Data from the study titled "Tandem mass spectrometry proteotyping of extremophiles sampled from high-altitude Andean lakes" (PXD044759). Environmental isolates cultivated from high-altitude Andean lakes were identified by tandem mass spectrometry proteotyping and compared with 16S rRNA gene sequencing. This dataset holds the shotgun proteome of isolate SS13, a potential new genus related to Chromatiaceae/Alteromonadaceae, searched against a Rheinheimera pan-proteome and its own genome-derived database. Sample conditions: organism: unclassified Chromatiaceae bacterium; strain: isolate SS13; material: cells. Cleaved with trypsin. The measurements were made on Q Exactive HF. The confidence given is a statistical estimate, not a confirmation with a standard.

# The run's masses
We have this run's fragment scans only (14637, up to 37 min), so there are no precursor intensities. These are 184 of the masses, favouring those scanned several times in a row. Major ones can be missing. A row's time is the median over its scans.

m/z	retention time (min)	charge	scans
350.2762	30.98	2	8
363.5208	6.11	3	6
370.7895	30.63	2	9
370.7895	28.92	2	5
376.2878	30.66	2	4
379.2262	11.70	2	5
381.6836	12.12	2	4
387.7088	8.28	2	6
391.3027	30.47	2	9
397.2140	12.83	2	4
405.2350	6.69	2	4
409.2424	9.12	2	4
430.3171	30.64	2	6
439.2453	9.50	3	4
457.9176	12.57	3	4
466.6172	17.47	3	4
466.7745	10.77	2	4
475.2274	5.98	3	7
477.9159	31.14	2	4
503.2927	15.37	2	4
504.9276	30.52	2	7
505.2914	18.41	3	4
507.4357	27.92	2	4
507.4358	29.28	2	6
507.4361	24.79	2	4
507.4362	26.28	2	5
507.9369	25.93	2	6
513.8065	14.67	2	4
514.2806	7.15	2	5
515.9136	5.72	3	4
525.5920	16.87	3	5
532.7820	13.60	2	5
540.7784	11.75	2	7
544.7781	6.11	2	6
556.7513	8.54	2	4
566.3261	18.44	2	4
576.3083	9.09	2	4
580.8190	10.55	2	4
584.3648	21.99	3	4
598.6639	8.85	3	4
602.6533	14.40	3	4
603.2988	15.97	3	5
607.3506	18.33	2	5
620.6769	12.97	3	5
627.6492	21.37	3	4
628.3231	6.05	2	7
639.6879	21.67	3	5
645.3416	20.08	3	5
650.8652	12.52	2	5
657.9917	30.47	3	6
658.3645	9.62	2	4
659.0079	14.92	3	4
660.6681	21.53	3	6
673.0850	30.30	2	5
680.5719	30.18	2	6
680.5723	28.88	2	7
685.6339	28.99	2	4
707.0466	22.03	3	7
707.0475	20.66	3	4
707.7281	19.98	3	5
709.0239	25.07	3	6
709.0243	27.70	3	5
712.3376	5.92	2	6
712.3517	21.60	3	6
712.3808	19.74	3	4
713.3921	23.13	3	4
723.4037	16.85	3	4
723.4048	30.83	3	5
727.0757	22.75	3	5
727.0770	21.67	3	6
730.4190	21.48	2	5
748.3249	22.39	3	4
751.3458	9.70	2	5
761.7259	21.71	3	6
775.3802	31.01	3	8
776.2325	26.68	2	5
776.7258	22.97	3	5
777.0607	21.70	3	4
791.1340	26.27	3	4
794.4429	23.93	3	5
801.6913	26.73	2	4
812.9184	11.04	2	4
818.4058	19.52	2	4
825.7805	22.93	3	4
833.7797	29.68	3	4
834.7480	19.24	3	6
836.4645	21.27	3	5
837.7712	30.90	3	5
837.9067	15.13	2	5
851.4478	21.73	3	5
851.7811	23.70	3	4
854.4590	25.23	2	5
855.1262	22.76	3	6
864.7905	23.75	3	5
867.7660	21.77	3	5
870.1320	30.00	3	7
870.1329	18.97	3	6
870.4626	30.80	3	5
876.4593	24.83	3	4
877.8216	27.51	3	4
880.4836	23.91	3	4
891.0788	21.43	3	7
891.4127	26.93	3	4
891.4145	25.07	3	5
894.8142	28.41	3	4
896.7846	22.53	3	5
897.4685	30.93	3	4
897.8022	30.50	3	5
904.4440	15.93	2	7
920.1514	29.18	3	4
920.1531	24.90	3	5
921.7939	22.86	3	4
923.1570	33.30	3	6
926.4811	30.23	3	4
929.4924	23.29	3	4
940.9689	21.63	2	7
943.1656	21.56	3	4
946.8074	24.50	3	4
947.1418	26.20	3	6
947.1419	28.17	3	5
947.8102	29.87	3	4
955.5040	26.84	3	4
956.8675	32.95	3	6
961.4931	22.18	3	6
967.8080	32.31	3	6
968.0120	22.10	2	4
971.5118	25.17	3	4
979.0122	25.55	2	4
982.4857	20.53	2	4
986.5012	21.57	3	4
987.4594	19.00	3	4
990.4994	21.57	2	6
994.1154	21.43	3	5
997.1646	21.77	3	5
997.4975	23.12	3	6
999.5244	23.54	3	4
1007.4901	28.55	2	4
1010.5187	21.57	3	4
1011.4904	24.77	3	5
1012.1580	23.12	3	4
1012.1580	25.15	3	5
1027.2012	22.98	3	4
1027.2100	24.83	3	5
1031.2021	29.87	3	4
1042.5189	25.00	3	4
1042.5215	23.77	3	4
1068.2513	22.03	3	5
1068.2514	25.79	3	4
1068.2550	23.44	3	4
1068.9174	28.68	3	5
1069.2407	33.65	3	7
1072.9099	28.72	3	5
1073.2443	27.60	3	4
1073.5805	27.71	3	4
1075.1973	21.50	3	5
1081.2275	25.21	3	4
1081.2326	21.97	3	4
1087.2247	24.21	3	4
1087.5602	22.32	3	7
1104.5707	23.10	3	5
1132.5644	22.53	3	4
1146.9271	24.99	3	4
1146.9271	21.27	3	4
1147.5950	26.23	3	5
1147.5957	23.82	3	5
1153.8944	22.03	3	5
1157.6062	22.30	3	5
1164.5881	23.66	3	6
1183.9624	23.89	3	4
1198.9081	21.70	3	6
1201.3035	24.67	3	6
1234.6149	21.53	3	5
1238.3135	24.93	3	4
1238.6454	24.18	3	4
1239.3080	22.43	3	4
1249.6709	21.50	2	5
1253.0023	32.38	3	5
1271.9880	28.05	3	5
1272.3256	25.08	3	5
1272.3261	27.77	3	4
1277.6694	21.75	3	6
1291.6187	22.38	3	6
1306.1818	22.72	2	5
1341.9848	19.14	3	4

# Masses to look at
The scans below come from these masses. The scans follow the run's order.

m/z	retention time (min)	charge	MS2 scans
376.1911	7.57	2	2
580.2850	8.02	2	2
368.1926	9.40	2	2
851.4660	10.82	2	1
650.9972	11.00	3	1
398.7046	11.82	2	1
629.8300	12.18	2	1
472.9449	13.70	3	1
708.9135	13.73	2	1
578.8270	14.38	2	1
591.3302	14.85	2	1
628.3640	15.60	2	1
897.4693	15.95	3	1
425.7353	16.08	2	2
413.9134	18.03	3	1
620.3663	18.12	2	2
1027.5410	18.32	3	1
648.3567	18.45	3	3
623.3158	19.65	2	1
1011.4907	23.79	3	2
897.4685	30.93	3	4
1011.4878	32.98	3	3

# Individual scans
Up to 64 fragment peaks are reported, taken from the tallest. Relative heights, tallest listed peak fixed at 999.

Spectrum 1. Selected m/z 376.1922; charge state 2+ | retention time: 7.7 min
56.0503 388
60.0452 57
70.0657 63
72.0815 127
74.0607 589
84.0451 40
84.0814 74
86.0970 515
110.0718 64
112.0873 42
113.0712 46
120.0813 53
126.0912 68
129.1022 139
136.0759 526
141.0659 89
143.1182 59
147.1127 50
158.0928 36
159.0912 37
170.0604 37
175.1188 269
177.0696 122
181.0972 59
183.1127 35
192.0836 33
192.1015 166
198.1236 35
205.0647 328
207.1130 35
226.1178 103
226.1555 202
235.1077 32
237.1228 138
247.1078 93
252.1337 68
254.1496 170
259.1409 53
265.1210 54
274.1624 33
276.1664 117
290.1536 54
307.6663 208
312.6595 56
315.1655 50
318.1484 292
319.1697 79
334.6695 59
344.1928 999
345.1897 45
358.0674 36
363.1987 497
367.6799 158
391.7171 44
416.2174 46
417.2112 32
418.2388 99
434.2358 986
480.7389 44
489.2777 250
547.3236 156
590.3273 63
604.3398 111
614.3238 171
Interpretation: M(ox)GLASTR (confidence 99%)
Matched peaks:
56.0503 388 n/a
60.0452 57 imm S
70.0657 63 n/a
72.0815 127 n/a
74.0607 589 imm T
84.0451 40 n/a
84.0814 74 n/a
86.0970 515 imm L/I
110.0718 64 n/a
112.0873 42 imm R-NH3
113.0712 46 n/a
120.0813 53 n/a
126.0912 68 n/a
129.1022 139 n/a
136.0759 526 n/a
141.0659 89 b2-CH4SO
143.1182 59 n/a
147.1127 50 n/a
158.0928 36 y1-NH3
159.0912 37 n/a
170.0604 37 n/a
175.1188 269 y1
177.0696 122 a2
181.0972 59 n/a
183.1127 35 n/a
192.0836 33 n/a
192.1015 166 n/a
198.1236 35 n/a
205.0647 328 b2
207.1130 35 n/a
226.1178 103 n/a
226.1555 202 n/a
235.1077 32 n/a
237.1228 138 n/a
247.1078 93 n/a
252.1337 68 n/a
254.1496 170 b3-CH4SO
259.1409 53 y2-NH3
265.1210 54 n/a
274.1624 33 y5++
276.1664 117 y2
290.1536 54 a3
307.6663 208 n/a
312.6595 56 n/a
315.1655 50 n/a
318.1484 292 b3
319.1697 79 n/a
334.6695 59 n/a
344.1928 999 precursor-CH4SO++
345.1897 45 y3-H2O
358.0674 36 n/a
363.1987 497 y3
367.6799 158 precursor-NH3++
391.7171 44 n/a
416.2174 46 n/a
417.2112 32 y4-NH3
418.2388 99 n/a
434.2358 986 y4
480.7389 44 n/a
489.2777 250 n/a
547.3236 156 y5
590.3273 63 n/a
604.3398 111 y6
614.3238 171 n/a

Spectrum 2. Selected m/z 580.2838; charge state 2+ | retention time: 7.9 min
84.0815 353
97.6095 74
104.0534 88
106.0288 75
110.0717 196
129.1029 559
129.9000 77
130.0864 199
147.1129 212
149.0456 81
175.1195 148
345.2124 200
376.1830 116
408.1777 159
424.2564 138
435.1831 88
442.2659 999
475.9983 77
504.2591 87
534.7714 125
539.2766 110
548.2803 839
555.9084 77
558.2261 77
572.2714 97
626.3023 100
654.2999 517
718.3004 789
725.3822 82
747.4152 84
Interpretation: M(ox)MRPGEPPTK (confidence 50%); MM(ox)RPGEPPTK (confidence 30%)
Localization is not certain.
Matched peaks under the best match:
84.0815 353 imm K-NH3
97.6095 74 n/a
104.0534 88 imm M
106.0288 75 n/a
110.0717 196 n/a
129.1029 559 y1-H2O
129.9000 77 n/a
130.0864 199 y1-NH3
147.1129 212 y1
149.0456 81 n/a
175.1195 148 n/a
345.2124 200 y3
376.1830 116 n/a
408.1777 159 b7++
424.2564 138 y4-H2O
435.1831 88 b3
442.2659 999 y4
475.9983 77 n/a
504.2591 87 n/a
534.7714 125 n/a
539.2766 110 n/a
548.2803 839 precursor-CH4SO++
555.9084 77 n/a
558.2261 77 n/a
572.2714 97 n/a
626.3023 100 n/a
654.2999 517 b6-CH4SO
718.3004 789 b6
725.3822 82 y7
747.4152 84 n/a

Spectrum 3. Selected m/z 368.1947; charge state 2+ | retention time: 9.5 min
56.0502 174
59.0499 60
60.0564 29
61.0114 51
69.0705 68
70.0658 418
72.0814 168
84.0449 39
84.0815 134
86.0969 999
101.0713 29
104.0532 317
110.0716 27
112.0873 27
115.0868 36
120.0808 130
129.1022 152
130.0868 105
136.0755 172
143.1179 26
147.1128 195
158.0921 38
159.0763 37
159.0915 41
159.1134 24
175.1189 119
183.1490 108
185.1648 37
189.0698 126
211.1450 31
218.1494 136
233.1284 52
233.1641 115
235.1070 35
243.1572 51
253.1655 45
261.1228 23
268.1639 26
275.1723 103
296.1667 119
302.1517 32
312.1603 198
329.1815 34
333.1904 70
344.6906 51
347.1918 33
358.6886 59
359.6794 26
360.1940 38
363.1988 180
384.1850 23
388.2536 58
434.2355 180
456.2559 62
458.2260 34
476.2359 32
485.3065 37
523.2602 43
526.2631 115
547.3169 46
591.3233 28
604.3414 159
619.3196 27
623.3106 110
Compared with scan 1, the neutral mass is about 16.00 Da lighter. Shared peaks include that scan's y1, y3, y4, y5 and y6. Moved by the same mass: that scan's b2 to 189.0698, b3 to 302.1517.
Interpretation: MGLASTR (confidence 95%)
Matched peaks:
56.0502 174 n/a
59.0499 60 n/a
60.0564 29 n/a
61.0114 51 n/a
69.0705 68 n/a
70.0658 418 n/a
72.0814 168 n/a
84.0449 39 n/a
84.0815 134 n/a
86.0969 999 imm L/I
101.0713 29 n/a
104.0532 317 imm M
110.0716 27 n/a
112.0873 27 imm R-NH3
115.0868 36 n/a
120.0808 130 n/a
129.1022 152 n/a
130.0868 105 n/a
136.0755 172 n/a
143.1179 26 n/a
147.1128 195 n/a
158.0921 38 y1-NH3
159.0763 37 n/a
159.0915 41 n/a
159.1134 24 n/a
175.1189 119 y1
183.1490 108 n/a
185.1648 37 n/a
189.0698 126 b2
211.1450 31 n/a
218.1494 136 n/a
233.1284 52 n/a
233.1641 115 n/a
235.1070 35 n/a
243.1572 51 n/a
253.1655 45 n/a
261.1228 23 n/a
268.1639 26 n/a
275.1723 103 n/a
296.1667 119 n/a
302.1517 32 b3
312.1603 198 n/a
329.1815 34 int. GLAS
333.1904 70 n/a
344.6906 51 n/a
347.1918 33 n/a
358.6886 59 n/a
359.6794 26 precursor-NH3++
360.1940 38 n/a
363.1988 180 y3
384.1850 23 n/a
388.2536 58 n/a
434.2355 180 y4
456.2559 62 n/a
458.2260 34 n/a
476.2359 32 n/a
485.3065 37 n/a
523.2602 43 n/a
526.2631 115 n/a
547.3169 46 y5
591.3233 28 n/a
604.3414 159 y6
619.3196 27 n/a
623.3106 110 n/a

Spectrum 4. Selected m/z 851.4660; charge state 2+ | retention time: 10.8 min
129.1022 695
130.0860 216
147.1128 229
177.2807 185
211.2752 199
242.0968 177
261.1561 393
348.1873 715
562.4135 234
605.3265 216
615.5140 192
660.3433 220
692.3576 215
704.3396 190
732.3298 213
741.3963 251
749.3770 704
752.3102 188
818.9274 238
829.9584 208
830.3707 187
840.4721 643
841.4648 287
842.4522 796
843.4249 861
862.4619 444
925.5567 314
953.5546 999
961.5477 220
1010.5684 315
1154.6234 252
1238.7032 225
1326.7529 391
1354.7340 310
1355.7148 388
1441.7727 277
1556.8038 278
Interpretation: TRNLGAGAVIGSGTVSNK (confidence 99%)
Matched peaks:
129.1022 695 y1-H2O
130.0860 216 y1-NH3
147.1128 229 y1
177.2807 185 n/a
211.2752 199 n/a
242.0968 177 n/a
261.1561 393 y2
348.1873 715 y3
562.4135 234 n/a
605.3265 216 y6
615.5140 192 n/a
660.3433 220 n/a
692.3576 215 y7
704.3396 190 n/a
732.3298 213 n/a
741.3963 251 b8
749.3770 704 y8
752.3102 188 n/a
818.9274 238 n/a
829.9584 208 n/a
830.3707 187 n/a
840.4721 643 b9
841.4648 287 n/a
842.4522 796 precursor-H2O++
843.4249 861 n/a
862.4619 444 y9
925.5567 314 a10
953.5546 999 b10
961.5477 220 n/a
1010.5684 315 b11
1154.6234 252 b13
1238.7032 225 n/a
1326.7529 391 a15
1354.7340 310 b15
1355.7148 388 n/a
1441.7727 277 b16
1556.8038 278 n/a

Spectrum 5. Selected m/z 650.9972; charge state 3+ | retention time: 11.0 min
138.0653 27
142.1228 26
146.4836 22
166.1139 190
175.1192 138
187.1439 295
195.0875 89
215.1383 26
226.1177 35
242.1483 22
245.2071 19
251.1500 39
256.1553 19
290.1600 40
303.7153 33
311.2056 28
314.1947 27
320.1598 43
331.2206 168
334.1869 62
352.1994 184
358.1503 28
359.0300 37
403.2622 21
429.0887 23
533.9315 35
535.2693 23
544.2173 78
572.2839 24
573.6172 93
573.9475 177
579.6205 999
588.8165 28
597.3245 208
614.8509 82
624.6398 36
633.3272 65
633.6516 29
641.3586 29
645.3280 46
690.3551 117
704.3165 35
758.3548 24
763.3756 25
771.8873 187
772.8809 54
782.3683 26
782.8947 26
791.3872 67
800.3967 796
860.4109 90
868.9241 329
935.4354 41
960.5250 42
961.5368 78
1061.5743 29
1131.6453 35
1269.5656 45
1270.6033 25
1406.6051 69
Interpretation: TIHGYADKLSSNFADRR (confidence 90%)
Matched peaks:
138.0653 27 n/a
142.1228 26 n/a
146.4836 22 n/a
166.1139 190 y2++
175.1192 138 y1
187.1439 295 a2
195.0875 89 int. HG
215.1383 26 b2
226.1177 35 n/a
242.1483 22 n/a
245.2071 19 n/a
251.1500 39 int. IH
256.1553 19 n/a
290.1600 40 n/a
303.7153 33 n/a
311.2056 28 n/a
314.1947 27 y2-NH3
320.1598 43 n/a
331.2206 168 y2
334.1869 62 b3-H2O
352.1994 184 b3
358.1503 28 int. HGY
359.0300 37 n/a
403.2622 21 n/a
429.0887 23 n/a
533.9315 35 y14+++
535.2693 23 b10-NH3++
544.2173 78 n/a
572.2839 24 b5
573.6172 93 n/a
573.9475 177 n/a
579.6205 999 y15+++
588.8165 28 y10-NH3++
597.3245 208 y10++
614.8509 82 n/a
624.6398 36 n/a
633.3272 65 n/a
633.6516 29 n/a
641.3586 29 n/a
645.3280 46 precursor-NH3+++
690.3551 117 y12++
704.3165 35 n/a
758.3548 24 b7
763.3756 25 y13-NH3++
771.8873 187 y13++
772.8809 54 n/a
782.3683 26 n/a
782.8947 26 n/a
791.3872 67 y14-H2O++
800.3967 796 y14++
860.4109 90 y15-NH3++
868.9241 329 y15++
935.4354 41 y8-NH3
960.5250 42 n/a
961.5368 78 n/a
1061.5743 29 n/a
1131.6453 35 n/a
1269.5656 45 n/a
1270.6033 25 b12-NH3
1406.6051 69 n/a

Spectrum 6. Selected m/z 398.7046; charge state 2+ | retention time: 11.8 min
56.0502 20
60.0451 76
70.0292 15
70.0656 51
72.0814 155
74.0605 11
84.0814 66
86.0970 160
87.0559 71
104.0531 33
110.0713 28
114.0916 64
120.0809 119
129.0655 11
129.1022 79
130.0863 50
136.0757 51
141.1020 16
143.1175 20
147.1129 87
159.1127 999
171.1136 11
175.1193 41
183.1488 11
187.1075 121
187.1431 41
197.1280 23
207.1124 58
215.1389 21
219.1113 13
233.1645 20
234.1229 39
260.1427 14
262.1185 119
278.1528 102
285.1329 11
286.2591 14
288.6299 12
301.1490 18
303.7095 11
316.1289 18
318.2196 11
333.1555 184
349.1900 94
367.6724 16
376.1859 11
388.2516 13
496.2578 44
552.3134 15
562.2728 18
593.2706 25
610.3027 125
Interpretation: SVNFAMK (confidence 85%)
Matched peaks:
56.0502 20 n/a
60.0451 76 a1
70.0292 15 n/a
70.0656 51 n/a
72.0814 155 imm V
74.0605 11 n/a
84.0814 66 imm K-NH3
86.0970 160 n/a
87.0559 71 imm N
104.0531 33 imm M
110.0713 28 n/a
114.0916 64 n/a
120.0809 119 imm F
129.0655 11 n/a
129.1022 79 y1-H2O
130.0863 50 y1-NH3
136.0757 51 n/a
141.1020 16 n/a
143.1175 20 n/a
147.1129 87 y1
159.1127 999 a2
171.1136 11 n/a
175.1193 41 n/a
183.1488 11 n/a
187.1075 121 b2
187.1431 41 n/a
197.1280 23 n/a
207.1124 58 n/a
215.1389 21 n/a
219.1113 13 int. FA
233.1645 20 n/a
234.1229 39 int. NF-CO
260.1427 14 y2-H2O
262.1185 119 int. NF
278.1528 102 y2
285.1329 11 n/a
286.2591 14 n/a
288.6299 12 n/a
301.1490 18 b3
303.7095 11 n/a
316.1289 18 n/a
318.2196 11 n/a
333.1555 184 int. NFA
349.1900 94 y3
367.6724 16 n/a
376.1859 11 n/a
388.2516 13 n/a
496.2578 44 y4
552.3134 15 n/a
562.2728 18 n/a
593.2706 25 y5-NH3
610.3027 125 y5

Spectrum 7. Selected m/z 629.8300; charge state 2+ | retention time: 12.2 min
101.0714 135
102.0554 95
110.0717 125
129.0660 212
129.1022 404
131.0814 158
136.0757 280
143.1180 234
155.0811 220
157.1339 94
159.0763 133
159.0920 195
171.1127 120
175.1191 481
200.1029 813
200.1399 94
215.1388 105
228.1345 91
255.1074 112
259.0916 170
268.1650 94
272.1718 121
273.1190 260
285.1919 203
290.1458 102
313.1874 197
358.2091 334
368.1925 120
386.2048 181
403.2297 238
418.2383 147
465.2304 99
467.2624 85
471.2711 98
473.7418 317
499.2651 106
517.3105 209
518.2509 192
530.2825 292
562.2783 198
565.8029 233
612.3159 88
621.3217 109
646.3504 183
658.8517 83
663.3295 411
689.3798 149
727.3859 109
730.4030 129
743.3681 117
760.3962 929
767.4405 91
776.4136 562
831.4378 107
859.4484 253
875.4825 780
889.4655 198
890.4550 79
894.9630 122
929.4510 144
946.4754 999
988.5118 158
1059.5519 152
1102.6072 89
Interpretation: GAALWNEVKDR (confidence 99%)
Matched peaks:
101.0714 135 a2
102.0554 95 imm E
110.0717 125 n/a
129.0660 212 b2
129.1022 404 n/a
131.0814 158 n/a
136.0757 280 n/a
143.1180 234 n/a
155.0811 220 n/a
157.1339 94 n/a
159.0763 133 n/a
159.0920 195 imm W
171.1127 120 n/a
175.1191 481 y1
200.1029 813 b3
200.1399 94 n/a
215.1388 105 n/a
228.1345 91 n/a
255.1074 112 n/a
259.0916 170 n/a
268.1650 94 n/a
272.1718 121 n/a
273.1190 260 y2-NH3
285.1919 203 a4
290.1458 102 y2
313.1874 197 b4
358.2091 334 n/a
368.1925 120 n/a
386.2048 181 n/a
403.2297 238 n/a
418.2383 147 y3
465.2304 99 y7-NH3++
467.2624 85 n/a
471.2711 98 a5
473.7418 317 y7++
499.2651 106 b5
517.3105 209 y4
518.2509 192 n/a
530.2825 292 y8++
562.2783 198 n/a
565.8029 233 y9++
612.3159 88 n/a
621.3217 109 precursor-NH3++
646.3504 183 y5
658.8517 83 n/a
663.3295 411 n/a
689.3798 149 n/a
727.3859 109 n/a
730.4030 129 n/a
743.3681 117 y6-NH3
760.3962 929 y6
767.4405 91 n/a
776.4136 562 n/a
831.4378 107 n/a
859.4484 253 n/a
875.4825 780 n/a
889.4655 198 n/a
890.4550 79 n/a
894.9630 122 n/a
929.4510 144 y7-NH3
946.4754 999 y7
988.5118 158 n/a
1059.5519 152 y8
1102.6072 89 n/a

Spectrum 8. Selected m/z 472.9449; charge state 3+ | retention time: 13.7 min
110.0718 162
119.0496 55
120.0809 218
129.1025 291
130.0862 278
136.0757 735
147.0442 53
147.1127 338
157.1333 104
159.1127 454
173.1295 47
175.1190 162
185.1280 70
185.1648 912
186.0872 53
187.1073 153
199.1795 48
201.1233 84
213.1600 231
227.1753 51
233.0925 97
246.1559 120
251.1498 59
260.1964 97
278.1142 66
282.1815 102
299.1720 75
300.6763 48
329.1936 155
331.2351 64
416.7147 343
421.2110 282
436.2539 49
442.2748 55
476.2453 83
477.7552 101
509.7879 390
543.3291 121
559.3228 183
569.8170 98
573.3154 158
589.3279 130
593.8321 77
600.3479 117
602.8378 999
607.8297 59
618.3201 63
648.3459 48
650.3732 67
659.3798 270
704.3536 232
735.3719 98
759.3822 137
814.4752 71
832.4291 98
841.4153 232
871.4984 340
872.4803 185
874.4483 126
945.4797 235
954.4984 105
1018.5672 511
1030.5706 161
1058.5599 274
Interpretation: VLSVFGTRPEAIK (confidence 99%)
Matched peaks:
110.0718 162 n/a
119.0496 55 n/a
120.0809 218 imm F
129.1025 291 y1-H2O
130.0862 278 y1-NH3
136.0757 735 n/a
147.0442 53 n/a
147.1127 338 y1
157.1333 104 int. AI-CO
159.1127 454 int. SV-CO
173.1295 47 int. LS-CO
175.1190 162 n/a
185.1280 70 int. AI
185.1648 912 a2
186.0872 53 n/a
187.1073 153 int. SV
199.1795 48 n/a
201.1233 84 int. LS
213.1600 231 b2
227.1753 51 n/a
233.0925 97 n/a
246.1559 120 n/a
251.1498 59 n/a
260.1964 97 y2
278.1142 66 n/a
282.1815 102 b3-H2O
299.1720 75 n/a
300.6763 48 n/a
329.1936 155 n/a
331.2351 64 y3
416.7147 343 n/a
421.2110 282 n/a
436.2539 49 y8++
442.2748 55 n/a
476.2453 83 n/a
477.7552 101 n/a
509.7879 390 y9++
543.3291 121 n/a
559.3228 183 y10++
569.8170 98 n/a
573.3154 158 n/a
589.3279 130 n/a
593.8321 77 y11-H2O++
600.3479 117 n/a
602.8378 999 y11++
607.8297 59 n/a
618.3201 63 n/a
648.3459 48 n/a
650.3732 67 y12-H2O++
659.3798 270 y12++
704.3536 232 n/a
735.3719 98 n/a
759.3822 137 n/a
814.4752 71 y7
832.4291 98 n/a
841.4153 232 n/a
871.4984 340 y8
872.4803 185 n/a
874.4483 126 n/a
945.4797 235 n/a
954.4984 105 n/a
1018.5672 511 y9
1030.5706 161 n/a
1058.5599 274 n/a

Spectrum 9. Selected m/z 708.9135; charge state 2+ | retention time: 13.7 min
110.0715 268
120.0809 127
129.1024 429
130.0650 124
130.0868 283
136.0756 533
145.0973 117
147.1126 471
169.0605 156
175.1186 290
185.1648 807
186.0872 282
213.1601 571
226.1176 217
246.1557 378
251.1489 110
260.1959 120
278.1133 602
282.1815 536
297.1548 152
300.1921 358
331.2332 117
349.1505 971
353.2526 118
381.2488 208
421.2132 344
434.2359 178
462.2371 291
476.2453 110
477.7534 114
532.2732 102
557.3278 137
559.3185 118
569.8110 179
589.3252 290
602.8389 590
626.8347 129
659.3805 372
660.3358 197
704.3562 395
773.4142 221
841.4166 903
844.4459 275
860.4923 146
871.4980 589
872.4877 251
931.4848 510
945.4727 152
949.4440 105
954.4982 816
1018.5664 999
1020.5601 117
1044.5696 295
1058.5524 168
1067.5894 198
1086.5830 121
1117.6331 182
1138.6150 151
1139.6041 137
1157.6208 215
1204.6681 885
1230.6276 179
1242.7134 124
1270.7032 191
The same neutral mass as scan 8, at another charge and at about the same time. Shared peaks include that scan's y1, y2, y3, y8, y9, y10++, y11++ and y12++.
Interpretation: VLSVFGTRPEAIK (confidence 99%)
Matched peaks:
110.0715 268 n/a
120.0809 127 imm F
129.1024 429 y1-H2O
130.0650 124 n/a
130.0868 283 y1-NH3
136.0756 533 n/a
145.0973 117 n/a
147.1126 471 y1
169.0605 156 n/a
175.1186 290 n/a
185.1648 807 a2
186.0872 282 n/a
213.1601 571 b2
226.1176 217 n/a
246.1557 378 n/a
251.1489 110 n/a
260.1959 120 y2
278.1133 602 n/a
282.1815 536 b3-H2O
297.1548 152 n/a
300.1921 358 b3
331.2332 117 y3
349.1505 971 n/a
353.2526 118 n/a
381.2488 208 b4-H2O
421.2132 344 n/a
434.2359 178 n/a
462.2371 291 n/a
476.2453 110 n/a
477.7534 114 n/a
532.2732 102 n/a
557.3278 137 y5
559.3185 118 y10++
569.8110 179 n/a
589.3252 290 n/a
602.8389 590 y11++
626.8347 129 n/a
659.3805 372 y12++
660.3358 197 n/a
704.3562 395 n/a
773.4142 221 n/a
841.4166 903 n/a
844.4459 275 n/a
860.4923 146 b8
871.4980 589 y8
872.4877 251 n/a
931.4848 510 n/a
945.4727 152 n/a
949.4440 105 n/a
954.4982 816 n/a
1018.5664 999 y9
1020.5601 117 n/a
1044.5696 295 n/a
1058.5524 168 n/a
1067.5894 198 n/a
1086.5830 121 b10
1117.6331 182 y10
1138.6150 151 n/a
1139.6041 137 b11-H2O
1157.6208 215 b11
1204.6681 885 y11
1230.6276 179 n/a
1242.7134 124 a12
1270.7032 191 b12

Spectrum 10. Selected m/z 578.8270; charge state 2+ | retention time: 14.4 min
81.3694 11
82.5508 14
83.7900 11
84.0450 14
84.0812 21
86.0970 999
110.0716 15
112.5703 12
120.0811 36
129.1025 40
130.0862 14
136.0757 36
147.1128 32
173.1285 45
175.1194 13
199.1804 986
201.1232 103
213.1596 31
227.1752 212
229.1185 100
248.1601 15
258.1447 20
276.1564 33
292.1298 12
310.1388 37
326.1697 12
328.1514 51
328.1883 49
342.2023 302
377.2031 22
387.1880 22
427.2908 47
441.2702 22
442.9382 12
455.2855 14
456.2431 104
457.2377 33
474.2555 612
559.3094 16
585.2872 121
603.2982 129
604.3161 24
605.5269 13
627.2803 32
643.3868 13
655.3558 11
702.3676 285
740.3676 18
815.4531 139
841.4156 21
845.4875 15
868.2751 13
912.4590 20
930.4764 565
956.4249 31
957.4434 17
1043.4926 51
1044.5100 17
Interpretation: LIDIVEPTEK (confidence 99%)
Matched peaks:
81.3694 11 n/a
82.5508 14 n/a
83.7900 11 n/a
84.0450 14 imm E-H2O
84.0812 21 imm K-NH3
86.0970 999 imm L/I
110.0716 15 n/a
112.5703 12 n/a
120.0811 36 n/a
129.1025 40 y1-H2O
130.0862 14 y1-NH3
136.0757 36 n/a
147.1128 32 y1
173.1285 45 n/a
175.1194 13 n/a
199.1804 986 a2
201.1232 103 int. ID-CO
213.1596 31 int. IV
227.1752 212 b2
229.1185 100 int. ID
248.1601 15 n/a
258.1447 20 y2-H2O
276.1564 33 y2
292.1298 12 n/a
310.1388 37 int. EPT-H2O
326.1697 12 int. VEP
328.1514 51 int. EPT
328.1883 49 int. DIV
342.2023 302 b3
377.2031 22 y3
387.1880 22 n/a
427.2908 47 a4
441.2702 22 int. IDIV
442.9382 12 n/a
455.2855 14 b4
456.2431 104 y4-H2O
457.2377 33 n/a
474.2555 612 y4
559.3094 16 n/a
585.2872 121 y5-H2O
603.2982 129 y5
604.3161 24 n/a
605.5269 13 n/a
627.2803 32 n/a
643.3868 13 n/a
655.3558 11 n/a
702.3676 285 y6
740.3676 18 n/a
815.4531 139 y7
841.4156 21 n/a
845.4875 15 n/a
868.2751 13 n/a
912.4590 20 y8-H2O
930.4764 565 y8
956.4249 31 n/a
957.4434 17 n/a
1043.4926 51 n/a
1044.5100 17 n/a

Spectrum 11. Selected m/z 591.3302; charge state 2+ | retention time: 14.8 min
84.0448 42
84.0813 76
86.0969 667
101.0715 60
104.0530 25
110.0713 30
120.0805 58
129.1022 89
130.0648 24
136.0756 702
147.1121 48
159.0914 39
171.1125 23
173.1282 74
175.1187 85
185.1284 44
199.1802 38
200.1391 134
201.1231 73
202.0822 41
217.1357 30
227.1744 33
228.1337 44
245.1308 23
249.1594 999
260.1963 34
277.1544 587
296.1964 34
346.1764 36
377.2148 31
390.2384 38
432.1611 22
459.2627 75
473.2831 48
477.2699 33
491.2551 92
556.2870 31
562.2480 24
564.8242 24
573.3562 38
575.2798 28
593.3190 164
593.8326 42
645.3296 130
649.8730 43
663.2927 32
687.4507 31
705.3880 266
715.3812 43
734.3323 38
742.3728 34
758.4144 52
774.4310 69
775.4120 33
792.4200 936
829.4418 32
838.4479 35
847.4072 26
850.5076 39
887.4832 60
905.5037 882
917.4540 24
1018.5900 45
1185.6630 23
Interpretation: YLLSITNTTR (confidence 99%)
Matched peaks:
84.0448 42 n/a
84.0813 76 n/a
86.0969 667 imm L/I
101.0715 60 n/a
104.0530 25 n/a
110.0713 30 n/a
120.0805 58 n/a
129.1022 89 n/a
130.0648 24 n/a
136.0756 702 imm Y
147.1121 48 n/a
159.0914 39 n/a
171.1125 23 n/a
173.1282 74 int. LS-CO
175.1187 85 y1
185.1284 44 n/a
199.1802 38 int. LL-CO
200.1391 134 n/a
201.1231 73 int. LS
202.0822 41 n/a
217.1357 30 n/a
227.1744 33 int. LL
228.1337 44 n/a
245.1308 23 n/a
249.1594 999 a2
260.1963 34 n/a
277.1544 587 b2
296.1964 34 n/a
346.1764 36 n/a
377.2148 31 y3
390.2384 38 b3
432.1611 22 n/a
459.2627 75 b4-H2O
473.2831 48 n/a
477.2699 33 b4
491.2551 92 y4
556.2870 31 n/a
562.2480 24 n/a
564.8242 24 n/a
573.3562 38 n/a
575.2798 28 y5-NH3
593.3190 164 n/a
593.8326 42 n/a
645.3296 130 n/a
649.8730 43 n/a
663.2927 32 n/a
687.4507 31 n/a
705.3880 266 y6
715.3812 43 n/a
734.3323 38 n/a
742.3728 34 n/a
758.4144 52 n/a
774.4310 69 n/a
775.4120 33 n/a
792.4200 936 y7
829.4418 32 n/a
838.4479 35 n/a
847.4072 26 n/a
850.5076 39 n/a
887.4832 60 n/a
905.5037 882 y8
917.4540 24 n/a
1018.5900 45 y9
1185.6630 23 n/a

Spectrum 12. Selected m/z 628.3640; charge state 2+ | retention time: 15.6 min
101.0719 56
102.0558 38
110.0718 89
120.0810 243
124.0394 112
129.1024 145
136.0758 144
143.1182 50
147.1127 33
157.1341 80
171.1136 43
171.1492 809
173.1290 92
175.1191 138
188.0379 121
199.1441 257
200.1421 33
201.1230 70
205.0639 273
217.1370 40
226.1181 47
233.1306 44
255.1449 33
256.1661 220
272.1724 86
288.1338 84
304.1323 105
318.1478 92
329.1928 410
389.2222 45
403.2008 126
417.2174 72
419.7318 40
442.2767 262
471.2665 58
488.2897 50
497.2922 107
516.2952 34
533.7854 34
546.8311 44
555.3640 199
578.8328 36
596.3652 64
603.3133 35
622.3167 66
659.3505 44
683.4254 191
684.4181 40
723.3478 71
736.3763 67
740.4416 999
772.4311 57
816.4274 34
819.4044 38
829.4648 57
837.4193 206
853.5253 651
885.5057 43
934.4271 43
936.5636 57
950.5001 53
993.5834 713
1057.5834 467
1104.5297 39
Interpretation: VVGM(ox)LGQILGPR (confidence 99%)
Matched peaks:
101.0719 56 imm Q
102.0558 38 n/a
110.0718 89 n/a
120.0810 243 n/a
124.0394 112 n/a
129.1024 145 n/a
136.0758 144 n/a
143.1182 50 int. LG-CO
147.1127 33 n/a
157.1341 80 n/a
171.1136 43 int. LG
171.1492 809 a2
173.1290 92 n/a
175.1191 138 y1
188.0379 121 n/a
199.1441 257 b2
200.1421 33 n/a
201.1230 70 n/a
205.0639 273 int. GM(ox)
217.1370 40 n/a
226.1181 47 n/a
233.1306 44 n/a
255.1449 33 y2-NH3
256.1661 220 b3
272.1724 86 y2
288.1338 84 n/a
304.1323 105 int. VGM(ox)
318.1478 92 int. GM(ox)L
329.1928 410 y3
389.2222 45 n/a
403.2008 126 b4
417.2174 72 int. VGM(ox)L
419.7318 40 n/a
442.2767 262 y4
471.2665 58 n/a
488.2897 50 n/a
497.2922 107 n/a
516.2952 34 n/a
533.7854 34 n/a
546.8311 44 y11-CH4SO++
555.3640 199 y5
578.8328 36 y11++
596.3652 64 precursor-CH4SO++
603.3133 35 n/a
622.3167 66 n/a
659.3505 44 n/a
683.4254 191 y6
684.4181 40 n/a
723.3478 71 n/a
736.3763 67 n/a
740.4416 999 y7
772.4311 57 n/a
816.4274 34 n/a
819.4044 38 n/a
829.4648 57 n/a
837.4193 206 n/a
853.5253 651 y8
885.5057 43 n/a
934.4271 43 n/a
936.5636 57 y9-CH4SO
950.5001 53 n/a
993.5834 713 y10-CH4SO
1057.5834 467 y10
1104.5297 39 n/a

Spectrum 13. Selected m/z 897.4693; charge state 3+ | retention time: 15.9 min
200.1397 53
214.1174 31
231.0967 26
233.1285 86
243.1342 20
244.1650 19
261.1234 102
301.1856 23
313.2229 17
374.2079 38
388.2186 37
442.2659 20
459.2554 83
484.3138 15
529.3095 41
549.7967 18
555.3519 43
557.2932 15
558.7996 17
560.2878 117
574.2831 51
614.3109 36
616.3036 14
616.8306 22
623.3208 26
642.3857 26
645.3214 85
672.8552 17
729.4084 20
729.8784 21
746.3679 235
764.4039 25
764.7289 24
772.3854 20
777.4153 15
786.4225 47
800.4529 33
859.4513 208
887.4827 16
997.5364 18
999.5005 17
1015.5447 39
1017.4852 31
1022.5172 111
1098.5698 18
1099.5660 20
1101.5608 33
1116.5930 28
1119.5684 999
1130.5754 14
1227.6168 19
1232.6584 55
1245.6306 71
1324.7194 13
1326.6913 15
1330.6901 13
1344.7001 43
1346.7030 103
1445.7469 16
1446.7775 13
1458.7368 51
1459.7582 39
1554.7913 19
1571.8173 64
Interpretation: AKIELSSASQTEVNLPYITADASGPK (confidence 99%)
Matched peaks:
200.1397 53 b2
214.1174 31 int. VN
231.0967 26 int. TE
233.1285 86 int. PY-CO
243.1342 20 int. IE
244.1650 19 y2
261.1234 102 int. PY
301.1856 23 y3
313.2229 17 b3
374.2079 38 int. LPY
388.2186 37 y4
442.2659 20 b4
459.2554 83 y5
484.3138 15 int. KIEL
529.3095 41 n/a
549.7967 18 b11-H2O++
555.3519 43 b5
557.2932 15 n/a
558.7996 17 b11++
560.2878 117 y11++
574.2831 51 y6
614.3109 36 b12-H2O++
616.3036 14 n/a
616.8306 22 y12++
623.3208 26 b12++
642.3857 26 b6
645.3214 85 y7
672.8552 17 b13++
729.4084 20 b7
729.8784 21 b14++
746.3679 235 y8
764.4039 25 n/a
764.7289 24 n/a
772.3854 20 n/a
777.4153 15 b15-H2O++
786.4225 47 b15++
800.4529 33 b8
859.4513 208 y9
887.4827 16 b9
997.5364 18 b10-H2O
999.5005 17 n/a
1015.5447 39 b10
1017.4852 31 n/a
1022.5172 111 y10
1098.5698 18 b11-H2O
1099.5660 20 b11-NH3
1101.5608 33 y11-H2O
1116.5930 28 b11
1119.5684 999 y11
1130.5754 14 n/a
1227.6168 19 b12-H2O
1232.6584 55 y12
1245.6306 71 b12
1324.7194 13 n/a
1326.6913 15 b13-H2O
1330.6901 13 n/a
1344.7001 43 b13
1346.7030 103 y13
1445.7469 16 y14
1446.7775 13 n/a
1458.7368 51 b14
1459.7582 39 n/a
1554.7913 19 b15-NH3
1571.8173 64 b15

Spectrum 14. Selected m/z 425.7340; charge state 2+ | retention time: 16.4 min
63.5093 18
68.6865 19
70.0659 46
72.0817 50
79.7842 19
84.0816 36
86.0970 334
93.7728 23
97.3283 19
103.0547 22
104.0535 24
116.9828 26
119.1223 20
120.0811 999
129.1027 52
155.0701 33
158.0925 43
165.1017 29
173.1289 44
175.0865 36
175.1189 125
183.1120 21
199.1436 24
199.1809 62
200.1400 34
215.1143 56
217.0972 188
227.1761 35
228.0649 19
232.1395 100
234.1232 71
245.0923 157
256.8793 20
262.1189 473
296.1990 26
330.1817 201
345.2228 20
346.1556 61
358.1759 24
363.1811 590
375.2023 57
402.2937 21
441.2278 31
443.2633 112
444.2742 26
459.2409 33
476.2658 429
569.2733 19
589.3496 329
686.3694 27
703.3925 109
Interpretation: FNLLMGR (confidence 99%)
Matched peaks:
63.5093 18 n/a
68.6865 19 n/a
70.0659 46 n/a
72.0817 50 n/a
79.7842 19 n/a
84.0816 36 n/a
86.0970 334 imm L/I
93.7728 23 n/a
97.3283 19 n/a
103.0547 22 n/a
104.0535 24 imm M
116.9828 26 n/a
119.1223 20 n/a
120.0811 999 imm F
129.1027 52 n/a
155.0701 33 n/a
158.0925 43 y1-NH3
165.1017 29 n/a
173.1289 44 n/a
175.0865 36 n/a
175.1189 125 y1
183.1120 21 n/a
199.1436 24 n/a
199.1809 62 int. LL-CO
200.1400 34 n/a
215.1143 56 y2-NH3
217.0972 188 n/a
227.1761 35 int. LL
228.0649 19 n/a
232.1395 100 y2
234.1232 71 a2
245.0923 157 b2-NH3
256.8793 20 n/a
262.1189 473 b2
296.1990 26 n/a
330.1817 201 n/a
345.2228 20 n/a
346.1556 61 y3-NH3
358.1759 24 b3-NH3
363.1811 590 y3
375.2023 57 b3
402.2937 21 n/a
441.2278 31 n/a
443.2633 112 n/a
444.2742 26 n/a
459.2409 33 y4-NH3
476.2658 429 y4
569.2733 19 n/a
589.3496 329 y5
686.3694 27 y6-NH3
703.3925 109 y6

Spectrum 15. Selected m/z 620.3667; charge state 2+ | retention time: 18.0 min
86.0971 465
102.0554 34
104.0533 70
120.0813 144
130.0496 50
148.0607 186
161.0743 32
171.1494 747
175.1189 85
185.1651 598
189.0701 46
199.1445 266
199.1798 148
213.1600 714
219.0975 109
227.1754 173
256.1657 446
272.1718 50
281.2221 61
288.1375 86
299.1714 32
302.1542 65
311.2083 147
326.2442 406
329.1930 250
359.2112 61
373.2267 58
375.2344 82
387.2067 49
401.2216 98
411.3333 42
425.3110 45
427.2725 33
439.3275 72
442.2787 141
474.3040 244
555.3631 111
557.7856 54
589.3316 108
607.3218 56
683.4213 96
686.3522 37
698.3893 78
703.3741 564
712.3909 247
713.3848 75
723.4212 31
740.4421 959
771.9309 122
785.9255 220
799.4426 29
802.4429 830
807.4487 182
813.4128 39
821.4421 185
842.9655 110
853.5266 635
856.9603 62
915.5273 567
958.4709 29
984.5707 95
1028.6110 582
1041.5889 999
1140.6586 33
Compared with scan 12, the neutral mass is about 15.99 Da lighter. The peaks in common include scan 12's y1, y2, y3, y4, y5, y6, y7 and y8. Shifted by that mass: scan 12's b4 to 387.2067, y10 to 1041.5889.
Interpretation: VVGMLGQILGPR (confidence 99%)
Matched peaks:
86.0971 465 imm L/I
102.0554 34 n/a
104.0533 70 imm M
120.0813 144 n/a
130.0496 50 n/a
148.0607 186 n/a
161.0743 32 int. GM-CO
171.1494 747 a2
175.1189 85 y1
185.1651 598 n/a
189.0701 46 int. GM
199.1445 266 b2
199.1798 148 int. IL-CO
213.1600 714 n/a
219.0975 109 n/a
227.1754 173 int. IL
256.1657 446 b3
272.1718 50 y2
281.2221 61 n/a
288.1375 86 int. VGM
299.1714 32 int. LGQ
302.1542 65 int. GML
311.2083 147 n/a
326.2442 406 n/a
329.1930 250 y3
359.2112 61 a4
373.2267 58 n/a
375.2344 82 n/a
387.2067 49 b4
401.2216 98 int. VGML
411.3333 42 n/a
425.3110 45 n/a
427.2725 33 n/a
439.3275 72 n/a
442.2787 141 y4
474.3040 244 n/a
555.3631 111 y5
557.7856 54 n/a
589.3316 108 n/a
607.3218 56 n/a
683.4213 96 y6
686.3522 37 n/a
698.3893 78 n/a
703.3741 564 n/a
712.3909 247 n/a
713.3848 75 n/a
723.4212 31 y7-NH3
740.4421 959 y7
771.9309 122 n/a
785.9255 220 n/a
799.4426 29 n/a
802.4429 830 n/a
807.4487 182 n/a
813.4128 39 n/a
821.4421 185 n/a
842.9655 110 n/a
853.5266 635 y8
856.9603 62 n/a
915.5273 567 n/a
958.4709 29 n/a
984.5707 95 y9
1028.6110 582 n/a
1041.5889 999 y10
1140.6586 33 y11

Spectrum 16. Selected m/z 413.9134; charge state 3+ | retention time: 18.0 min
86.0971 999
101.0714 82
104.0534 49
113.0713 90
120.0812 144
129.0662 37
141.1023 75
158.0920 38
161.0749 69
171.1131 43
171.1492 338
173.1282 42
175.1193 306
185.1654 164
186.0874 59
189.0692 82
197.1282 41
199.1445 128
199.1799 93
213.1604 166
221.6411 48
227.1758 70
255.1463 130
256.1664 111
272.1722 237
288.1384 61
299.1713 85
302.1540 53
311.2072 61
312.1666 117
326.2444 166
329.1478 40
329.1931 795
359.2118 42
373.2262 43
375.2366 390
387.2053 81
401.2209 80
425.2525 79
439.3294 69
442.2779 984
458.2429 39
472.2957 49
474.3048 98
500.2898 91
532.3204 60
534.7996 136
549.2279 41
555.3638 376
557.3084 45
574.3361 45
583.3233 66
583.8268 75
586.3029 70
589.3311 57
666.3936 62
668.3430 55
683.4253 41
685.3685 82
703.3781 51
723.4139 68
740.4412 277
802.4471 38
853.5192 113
Same neutral mass as scan 15, at another charge and at about the same time. The peaks in common include scan 15's y1, y2, y3, y4, y5, y6, y7 and y8.
Interpretation: VVGMLGQILGPR (confidence 99%)
Matched peaks:
86.0971 999 imm L/I
101.0714 82 imm Q
104.0534 49 imm M
113.0713 90 n/a
120.0812 144 n/a
129.0662 37 n/a
141.1023 75 n/a
158.0920 38 y1-NH3
161.0749 69 int. GM-CO
171.1131 43 int. LG
171.1492 338 a2
173.1282 42 n/a
175.1193 306 y1
185.1654 164 n/a
186.0874 59 int. GQ
189.0692 82 int. GM
197.1282 41 n/a
199.1445 128 b2
199.1799 93 int. IL-CO
213.1604 166 n/a
221.6411 48 y4++
227.1758 70 int. IL
255.1463 130 y2-NH3
256.1664 111 b3
272.1722 237 y2
288.1384 61 int. VGM
299.1713 85 int. LGQ
302.1540 53 int. GML
311.2072 61 n/a
312.1666 117 y3-NH3
326.2444 166 n/a
329.1478 40 n/a
329.1931 795 y3
359.2118 42 a4
373.2262 43 n/a
375.2366 390 n/a
387.2053 81 b4
401.2209 80 int. VGML
425.2525 79 y4-NH3
439.3294 69 n/a
442.2779 984 y4
458.2429 39 n/a
472.2957 49 a5
474.3048 98 n/a
500.2898 91 b5
532.3204 60 n/a
534.7996 136 n/a
549.2279 41 n/a
555.3638 376 y5
557.3084 45 b6
574.3361 45 n/a
583.3233 66 n/a
583.8268 75 n/a
586.3029 70 n/a
589.3311 57 n/a
666.3936 62 y6-NH3
668.3430 55 b7-NH3
683.4253 41 y6
685.3685 82 b7
703.3781 51 n/a
723.4139 68 y7-NH3
740.4412 277 y7
802.4471 38 n/a
853.5192 113 y8

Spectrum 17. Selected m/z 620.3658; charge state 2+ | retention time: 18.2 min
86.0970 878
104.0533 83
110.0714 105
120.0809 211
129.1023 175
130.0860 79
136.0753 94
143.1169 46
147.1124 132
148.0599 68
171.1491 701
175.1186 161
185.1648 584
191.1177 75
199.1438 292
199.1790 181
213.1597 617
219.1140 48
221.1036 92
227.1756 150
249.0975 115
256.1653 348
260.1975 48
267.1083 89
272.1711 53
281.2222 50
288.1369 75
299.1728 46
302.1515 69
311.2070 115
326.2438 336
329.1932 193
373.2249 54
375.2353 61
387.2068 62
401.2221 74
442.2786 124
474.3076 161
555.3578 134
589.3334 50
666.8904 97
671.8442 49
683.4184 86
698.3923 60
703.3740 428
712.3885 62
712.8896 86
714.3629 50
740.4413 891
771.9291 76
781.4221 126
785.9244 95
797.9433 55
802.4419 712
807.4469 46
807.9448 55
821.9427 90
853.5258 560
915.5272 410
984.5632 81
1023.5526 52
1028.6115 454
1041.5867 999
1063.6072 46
Same neutral mass as scan 16, in a different charge state and at about the same time. The peaks in common include that scan's y1, y2, y3, y4, y5, y6, y7 and y8.
Interpretation: VVGMLGQILGPR (confidence 99%)
Matched peaks:
86.0970 878 imm L/I
104.0533 83 imm M
110.0714 105 n/a
120.0809 211 n/a
129.1023 175 n/a
130.0860 79 n/a
136.0753 94 n/a
143.1169 46 n/a
147.1124 132 n/a
148.0599 68 n/a
171.1491 701 a2
175.1186 161 y1
185.1648 584 n/a
191.1177 75 n/a
199.1438 292 b2
199.1790 181 int. IL-CO
213.1597 617 n/a
219.1140 48 n/a
221.1036 92 n/a
227.1756 150 int. IL
249.0975 115 n/a
256.1653 348 b3
260.1975 48 n/a
267.1083 89 n/a
272.1711 53 y2
281.2222 50 n/a
288.1369 75 int. VGM
299.1728 46 int. LGQ
302.1515 69 int. GML
311.2070 115 n/a
326.2438 336 n/a
329.1932 193 y3
373.2249 54 n/a
375.2353 61 n/a
387.2068 62 b4
401.2221 74 int. VGML
442.2786 124 y4
474.3076 161 n/a
555.3578 134 y5
589.3334 50 n/a
666.8904 97 n/a
671.8442 49 n/a
683.4184 86 y6
698.3923 60 n/a
703.3740 428 n/a
712.3885 62 n/a
712.8896 86 n/a
714.3629 50 n/a
740.4413 891 y7
771.9291 76 n/a
781.4221 126 b8-NH3
785.9244 95 n/a
797.9433 55 n/a
802.4419 712 n/a
807.4469 46 n/a
807.9448 55 n/a
821.9427 90 n/a
853.5258 560 y8
915.5272 410 n/a
984.5632 81 y9
1023.5526 52 n/a
1028.6115 454 n/a
1041.5867 999 y10
1063.6072 46 n/a

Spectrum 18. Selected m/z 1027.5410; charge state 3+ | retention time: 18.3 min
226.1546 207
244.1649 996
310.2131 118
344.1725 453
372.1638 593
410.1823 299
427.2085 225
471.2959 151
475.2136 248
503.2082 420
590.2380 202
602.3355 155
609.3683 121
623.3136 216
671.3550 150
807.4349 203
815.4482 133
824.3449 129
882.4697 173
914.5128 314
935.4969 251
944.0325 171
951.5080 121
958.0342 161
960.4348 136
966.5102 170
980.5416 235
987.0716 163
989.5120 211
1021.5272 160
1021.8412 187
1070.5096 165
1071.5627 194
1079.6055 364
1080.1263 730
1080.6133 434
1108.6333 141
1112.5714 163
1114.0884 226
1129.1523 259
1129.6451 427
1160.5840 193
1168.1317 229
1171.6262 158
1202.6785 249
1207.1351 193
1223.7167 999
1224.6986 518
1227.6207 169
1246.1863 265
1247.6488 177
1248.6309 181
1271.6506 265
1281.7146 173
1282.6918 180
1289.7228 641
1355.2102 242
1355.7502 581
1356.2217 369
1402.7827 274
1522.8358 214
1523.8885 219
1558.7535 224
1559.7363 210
Interpretation: unknown

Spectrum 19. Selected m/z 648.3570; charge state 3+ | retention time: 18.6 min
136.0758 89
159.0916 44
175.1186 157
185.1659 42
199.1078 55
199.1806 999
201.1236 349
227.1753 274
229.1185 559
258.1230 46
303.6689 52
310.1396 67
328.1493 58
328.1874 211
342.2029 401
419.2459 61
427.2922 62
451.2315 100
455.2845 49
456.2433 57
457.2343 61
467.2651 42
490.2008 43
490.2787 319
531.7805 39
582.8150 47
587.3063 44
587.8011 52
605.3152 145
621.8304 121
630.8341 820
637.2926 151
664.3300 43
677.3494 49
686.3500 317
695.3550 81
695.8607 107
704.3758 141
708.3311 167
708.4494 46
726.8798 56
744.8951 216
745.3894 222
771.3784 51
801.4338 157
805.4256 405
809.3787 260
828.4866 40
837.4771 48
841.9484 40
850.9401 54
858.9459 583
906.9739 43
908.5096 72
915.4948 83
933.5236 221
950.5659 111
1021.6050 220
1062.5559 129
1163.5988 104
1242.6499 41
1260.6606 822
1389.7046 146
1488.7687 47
Compared with scan 10, this peptide measures about 786.41 Da heavier. Shared peaks include that scan's b2, b3 and b4. Moved by the same mass: that scan's y1 to 933.5236 (y8 here), y2 to 1062.5559 (y9 here), y3 to 1163.5988 (y10 here), y4 to 1260.6606 (y11 here), y5 to 1389.7046 (y12 here).
Interpretation: LIDIVEPTEKTVDALMR (confidence 99%)
Matched peaks:
136.0758 89 n/a
159.0916 44 n/a
175.1186 157 y1
185.1659 42 n/a
199.1078 55 int. PT
199.1806 999 a2
201.1236 349 int. TV
227.1753 274 b2
229.1185 559 int. ID
258.1230 46 n/a
303.6689 52 n/a
310.1396 67 int. EPT-H2O
328.1493 58 int. EPT
328.1874 211 int. DIV
342.2029 401 b3
419.2459 61 y3
427.2922 62 a4
451.2315 100 n/a
455.2845 49 b4
456.2433 57 int. PTEK
457.2343 61 n/a
467.2651 42 y8++
490.2008 43 n/a
490.2787 319 y4
531.7805 39 y9++
582.8150 47 n/a
587.3063 44 y5-H2O
587.8011 52 n/a
605.3152 145 y5
621.8304 121 y11-H2O++
630.8341 820 y11++
637.2926 151 n/a
664.3300 43 n/a
677.3494 49 n/a
686.3500 317 y12-H2O++
695.3550 81 y12++
695.8607 107 y12++ isotope
704.3758 141 y6
708.3311 167 n/a
708.4494 46 n/a
726.8798 56 n/a
744.8951 216 y13++
745.3894 222 n/a
771.3784 51 n/a
801.4338 157 y14++
805.4256 405 y7
809.3787 260 n/a
828.4866 40 n/a
837.4771 48 n/a
841.9484 40 n/a
850.9401 54 n/a
858.9459 583 y15++
906.9739 43 y16-NH3++
908.5096 72 n/a
915.4948 83 y16++
933.5236 221 y8
950.5659 111 n/a
1021.6050 220 n/a
1062.5559 129 y9
1163.5988 104 y10
1242.6499 41 y11-H2O
1260.6606 822 y11
1389.7046 146 y12
1488.7687 47 y13
Likely co-fragmented peptide: LPIRVELEALTAADFER, charge 3, m/z 648.36; its peaks: y3 451.2315, y5 637.2926, y6 708.3311, y7 809.3787, b8 950.5659, b9 1021.6050

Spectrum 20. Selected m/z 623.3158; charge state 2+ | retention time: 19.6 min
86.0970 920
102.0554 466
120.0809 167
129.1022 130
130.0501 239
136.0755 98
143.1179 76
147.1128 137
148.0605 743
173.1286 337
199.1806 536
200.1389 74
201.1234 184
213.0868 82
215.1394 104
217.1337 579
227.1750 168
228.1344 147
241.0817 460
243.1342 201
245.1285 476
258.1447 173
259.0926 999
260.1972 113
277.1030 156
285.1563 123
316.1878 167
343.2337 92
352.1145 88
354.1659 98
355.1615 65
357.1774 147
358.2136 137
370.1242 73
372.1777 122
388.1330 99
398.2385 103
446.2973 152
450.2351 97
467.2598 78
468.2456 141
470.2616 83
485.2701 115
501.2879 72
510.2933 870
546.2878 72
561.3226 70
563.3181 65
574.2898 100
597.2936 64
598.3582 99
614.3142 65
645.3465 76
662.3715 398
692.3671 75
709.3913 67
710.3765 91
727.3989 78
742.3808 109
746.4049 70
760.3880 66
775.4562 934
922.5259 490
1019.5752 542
Interpretation: SLGINIELEEE (confidence 95%)
Matched peaks:
86.0970 920 imm L/I
102.0554 466 imm E
120.0809 167 n/a
129.1022 130 n/a
130.0501 239 y1-H2O
136.0755 98 n/a
143.1179 76 n/a
147.1128 137 n/a
148.0605 743 y1
173.1286 337 a2
199.1806 536 n/a
200.1389 74 n/a
201.1234 184 b2
213.0868 82 n/a
215.1394 104 n/a
217.1337 579 n/a
227.1750 168 n/a
228.1344 147 n/a
241.0817 460 n/a
243.1342 201 n/a
245.1285 476 n/a
258.1447 173 b3
259.0926 999 y2-H2O
260.1972 113 n/a
277.1030 156 y2
285.1563 123 int. GIN
316.1878 167 n/a
343.2337 92 n/a
352.1145 88 n/a
354.1659 98 int. ELE-H2O
355.1615 65 n/a
357.1774 147 int. NIE
358.2136 137 n/a
370.1242 73 n/a
372.1777 122 int. ELE
388.1330 99 y3-H2O
398.2385 103 int. LGIN
446.2973 152 n/a
450.2351 97 n/a
467.2598 78 b5-H2O
468.2456 141 b5-NH3
470.2616 83 int. INIE
485.2701 115 b5
501.2879 72 n/a
510.2933 870 n/a
546.2878 72 n/a
561.3226 70 n/a
563.3181 65 n/a
574.2898 100 n/a
597.2936 64 n/a
598.3582 99 b6
614.3142 65 precursor-H2O++
645.3465 76 n/a
662.3715 398 n/a
692.3671 75 n/a
709.3913 67 b7-H2O
710.3765 91 b7-NH3
727.3989 78 b7
742.3808 109 n/a
746.4049 70 n/a
760.3880 66 n/a
775.4562 934 n/a
922.5259 490 n/a
1019.5752 542 n/a

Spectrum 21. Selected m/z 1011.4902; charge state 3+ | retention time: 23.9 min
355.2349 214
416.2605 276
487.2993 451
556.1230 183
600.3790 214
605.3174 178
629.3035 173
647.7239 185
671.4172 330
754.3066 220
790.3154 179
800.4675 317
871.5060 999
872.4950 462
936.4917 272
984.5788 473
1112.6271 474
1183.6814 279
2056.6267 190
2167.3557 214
Interpretation: ATEAMQHAGADFNYAEAAAQLAEAIAQLR (confidence 90%)
Matched peaks:
355.2349 214 n/a
416.2605 276 y3
487.2993 451 y4
556.1230 183 n/a
600.3790 214 y5
605.3174 178 n/a
629.3035 173 n/a
647.7239 185 n/a
671.4172 330 y6
754.3066 220 b14++
790.3154 179 n/a
800.4675 317 y7
871.5060 999 y8
872.4950 462 n/a
936.4917 272 n/a
984.5788 473 y9
1112.6271 474 y10
1183.6814 279 y11
2056.6267 190 n/a
2167.3557 214 n/a

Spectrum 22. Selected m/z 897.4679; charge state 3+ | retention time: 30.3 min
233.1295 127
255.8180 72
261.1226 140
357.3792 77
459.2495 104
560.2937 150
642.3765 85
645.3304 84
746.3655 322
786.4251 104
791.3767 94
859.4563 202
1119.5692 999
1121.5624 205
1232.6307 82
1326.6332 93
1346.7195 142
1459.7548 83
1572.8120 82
Same precursor as scan 13, but 14 min later. Shared peaks include scan 13's b15++, y5, y7, y8, y9, y11, y11++ and y13.
Interpretation: AKIELSSASQTEVNLPYITADASGPK (confidence 90%)
Matched peaks:
233.1295 127 int. PY-CO
255.8180 72 n/a
261.1226 140 int. PY
357.3792 77 n/a
459.2495 104 y5
560.2937 150 y11++
642.3765 85 b6
645.3304 84 y7
746.3655 322 y8
786.4251 104 b15++
791.3767 94 n/a
859.4563 202 y9
1119.5692 999 y11
1121.5624 205 n/a
1232.6307 82 y12
1326.6332 93 n/a
1346.7195 142 y13
1459.7548 83 n/a
1572.8120 82 n/a

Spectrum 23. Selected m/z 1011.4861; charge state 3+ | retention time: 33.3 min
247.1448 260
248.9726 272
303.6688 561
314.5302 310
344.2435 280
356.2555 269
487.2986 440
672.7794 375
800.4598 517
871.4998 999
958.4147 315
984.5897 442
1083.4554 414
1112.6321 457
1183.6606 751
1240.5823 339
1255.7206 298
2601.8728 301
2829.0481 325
The same precursor as scan 21, but 9 min later. The peaks in common include scan 21's y4, y7, y8, y9, y10 and y11.
Interpretation: ATEAMQHAGADFNYAEAAAQLAEAIAQLR (confidence 90%)
Matched peaks:
247.1448 260 n/a
248.9726 272 n/a
303.6688 561 n/a
314.5302 310 n/a
344.2435 280 n/a
356.2555 269 n/a
487.2986 440 y4
672.7794 375 b13++
800.4598 517 y7
871.4998 999 y8
958.4147 315 n/a
984.5897 442 y9
1083.4554 414 b11
1112.6321 457 y10
1183.6606 751 y11
1240.5823 339 n/a
1255.7206 298 n/a
2601.8728 301 n/a
2829.0481 325 n/a

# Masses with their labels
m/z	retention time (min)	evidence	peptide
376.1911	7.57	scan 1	M(ox)GLASTR
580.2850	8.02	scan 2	M(ox)MRPGEPPTK (only a guess)
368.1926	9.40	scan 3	MGLASTR
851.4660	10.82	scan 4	TRNLGAGAVIGSGTVSNK
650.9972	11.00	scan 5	TIHGYADKLSSNFADRR
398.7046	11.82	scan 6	SVNFAMK
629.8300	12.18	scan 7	GAALWNEVKDR
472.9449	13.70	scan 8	VLSVFGTRPEAIK
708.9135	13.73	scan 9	VLSVFGTRPEAIK
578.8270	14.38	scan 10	LIDIVEPTEK
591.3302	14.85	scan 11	YLLSITNTTR
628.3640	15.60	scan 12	VVGM(ox)LGQILGPR
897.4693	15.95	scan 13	AKIELSSASQTEVNLPYITADASGPK
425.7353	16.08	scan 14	FNLLMGR
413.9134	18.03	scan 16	VVGMLGQILGPR
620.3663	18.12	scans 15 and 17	VVGMLGQILGPR
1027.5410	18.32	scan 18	unlabelled
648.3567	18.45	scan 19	LIDIVEPTEKTVDALMR
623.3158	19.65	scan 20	SLGINIELEEE
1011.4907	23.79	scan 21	ATEAMQHAGADFNYAEAAAQLAEAIAQLR
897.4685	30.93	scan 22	AKIELSSASQTEVNLPYITADASGPK
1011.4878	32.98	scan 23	ATEAMQHAGADFNYAEAAAQLAEAIAQLR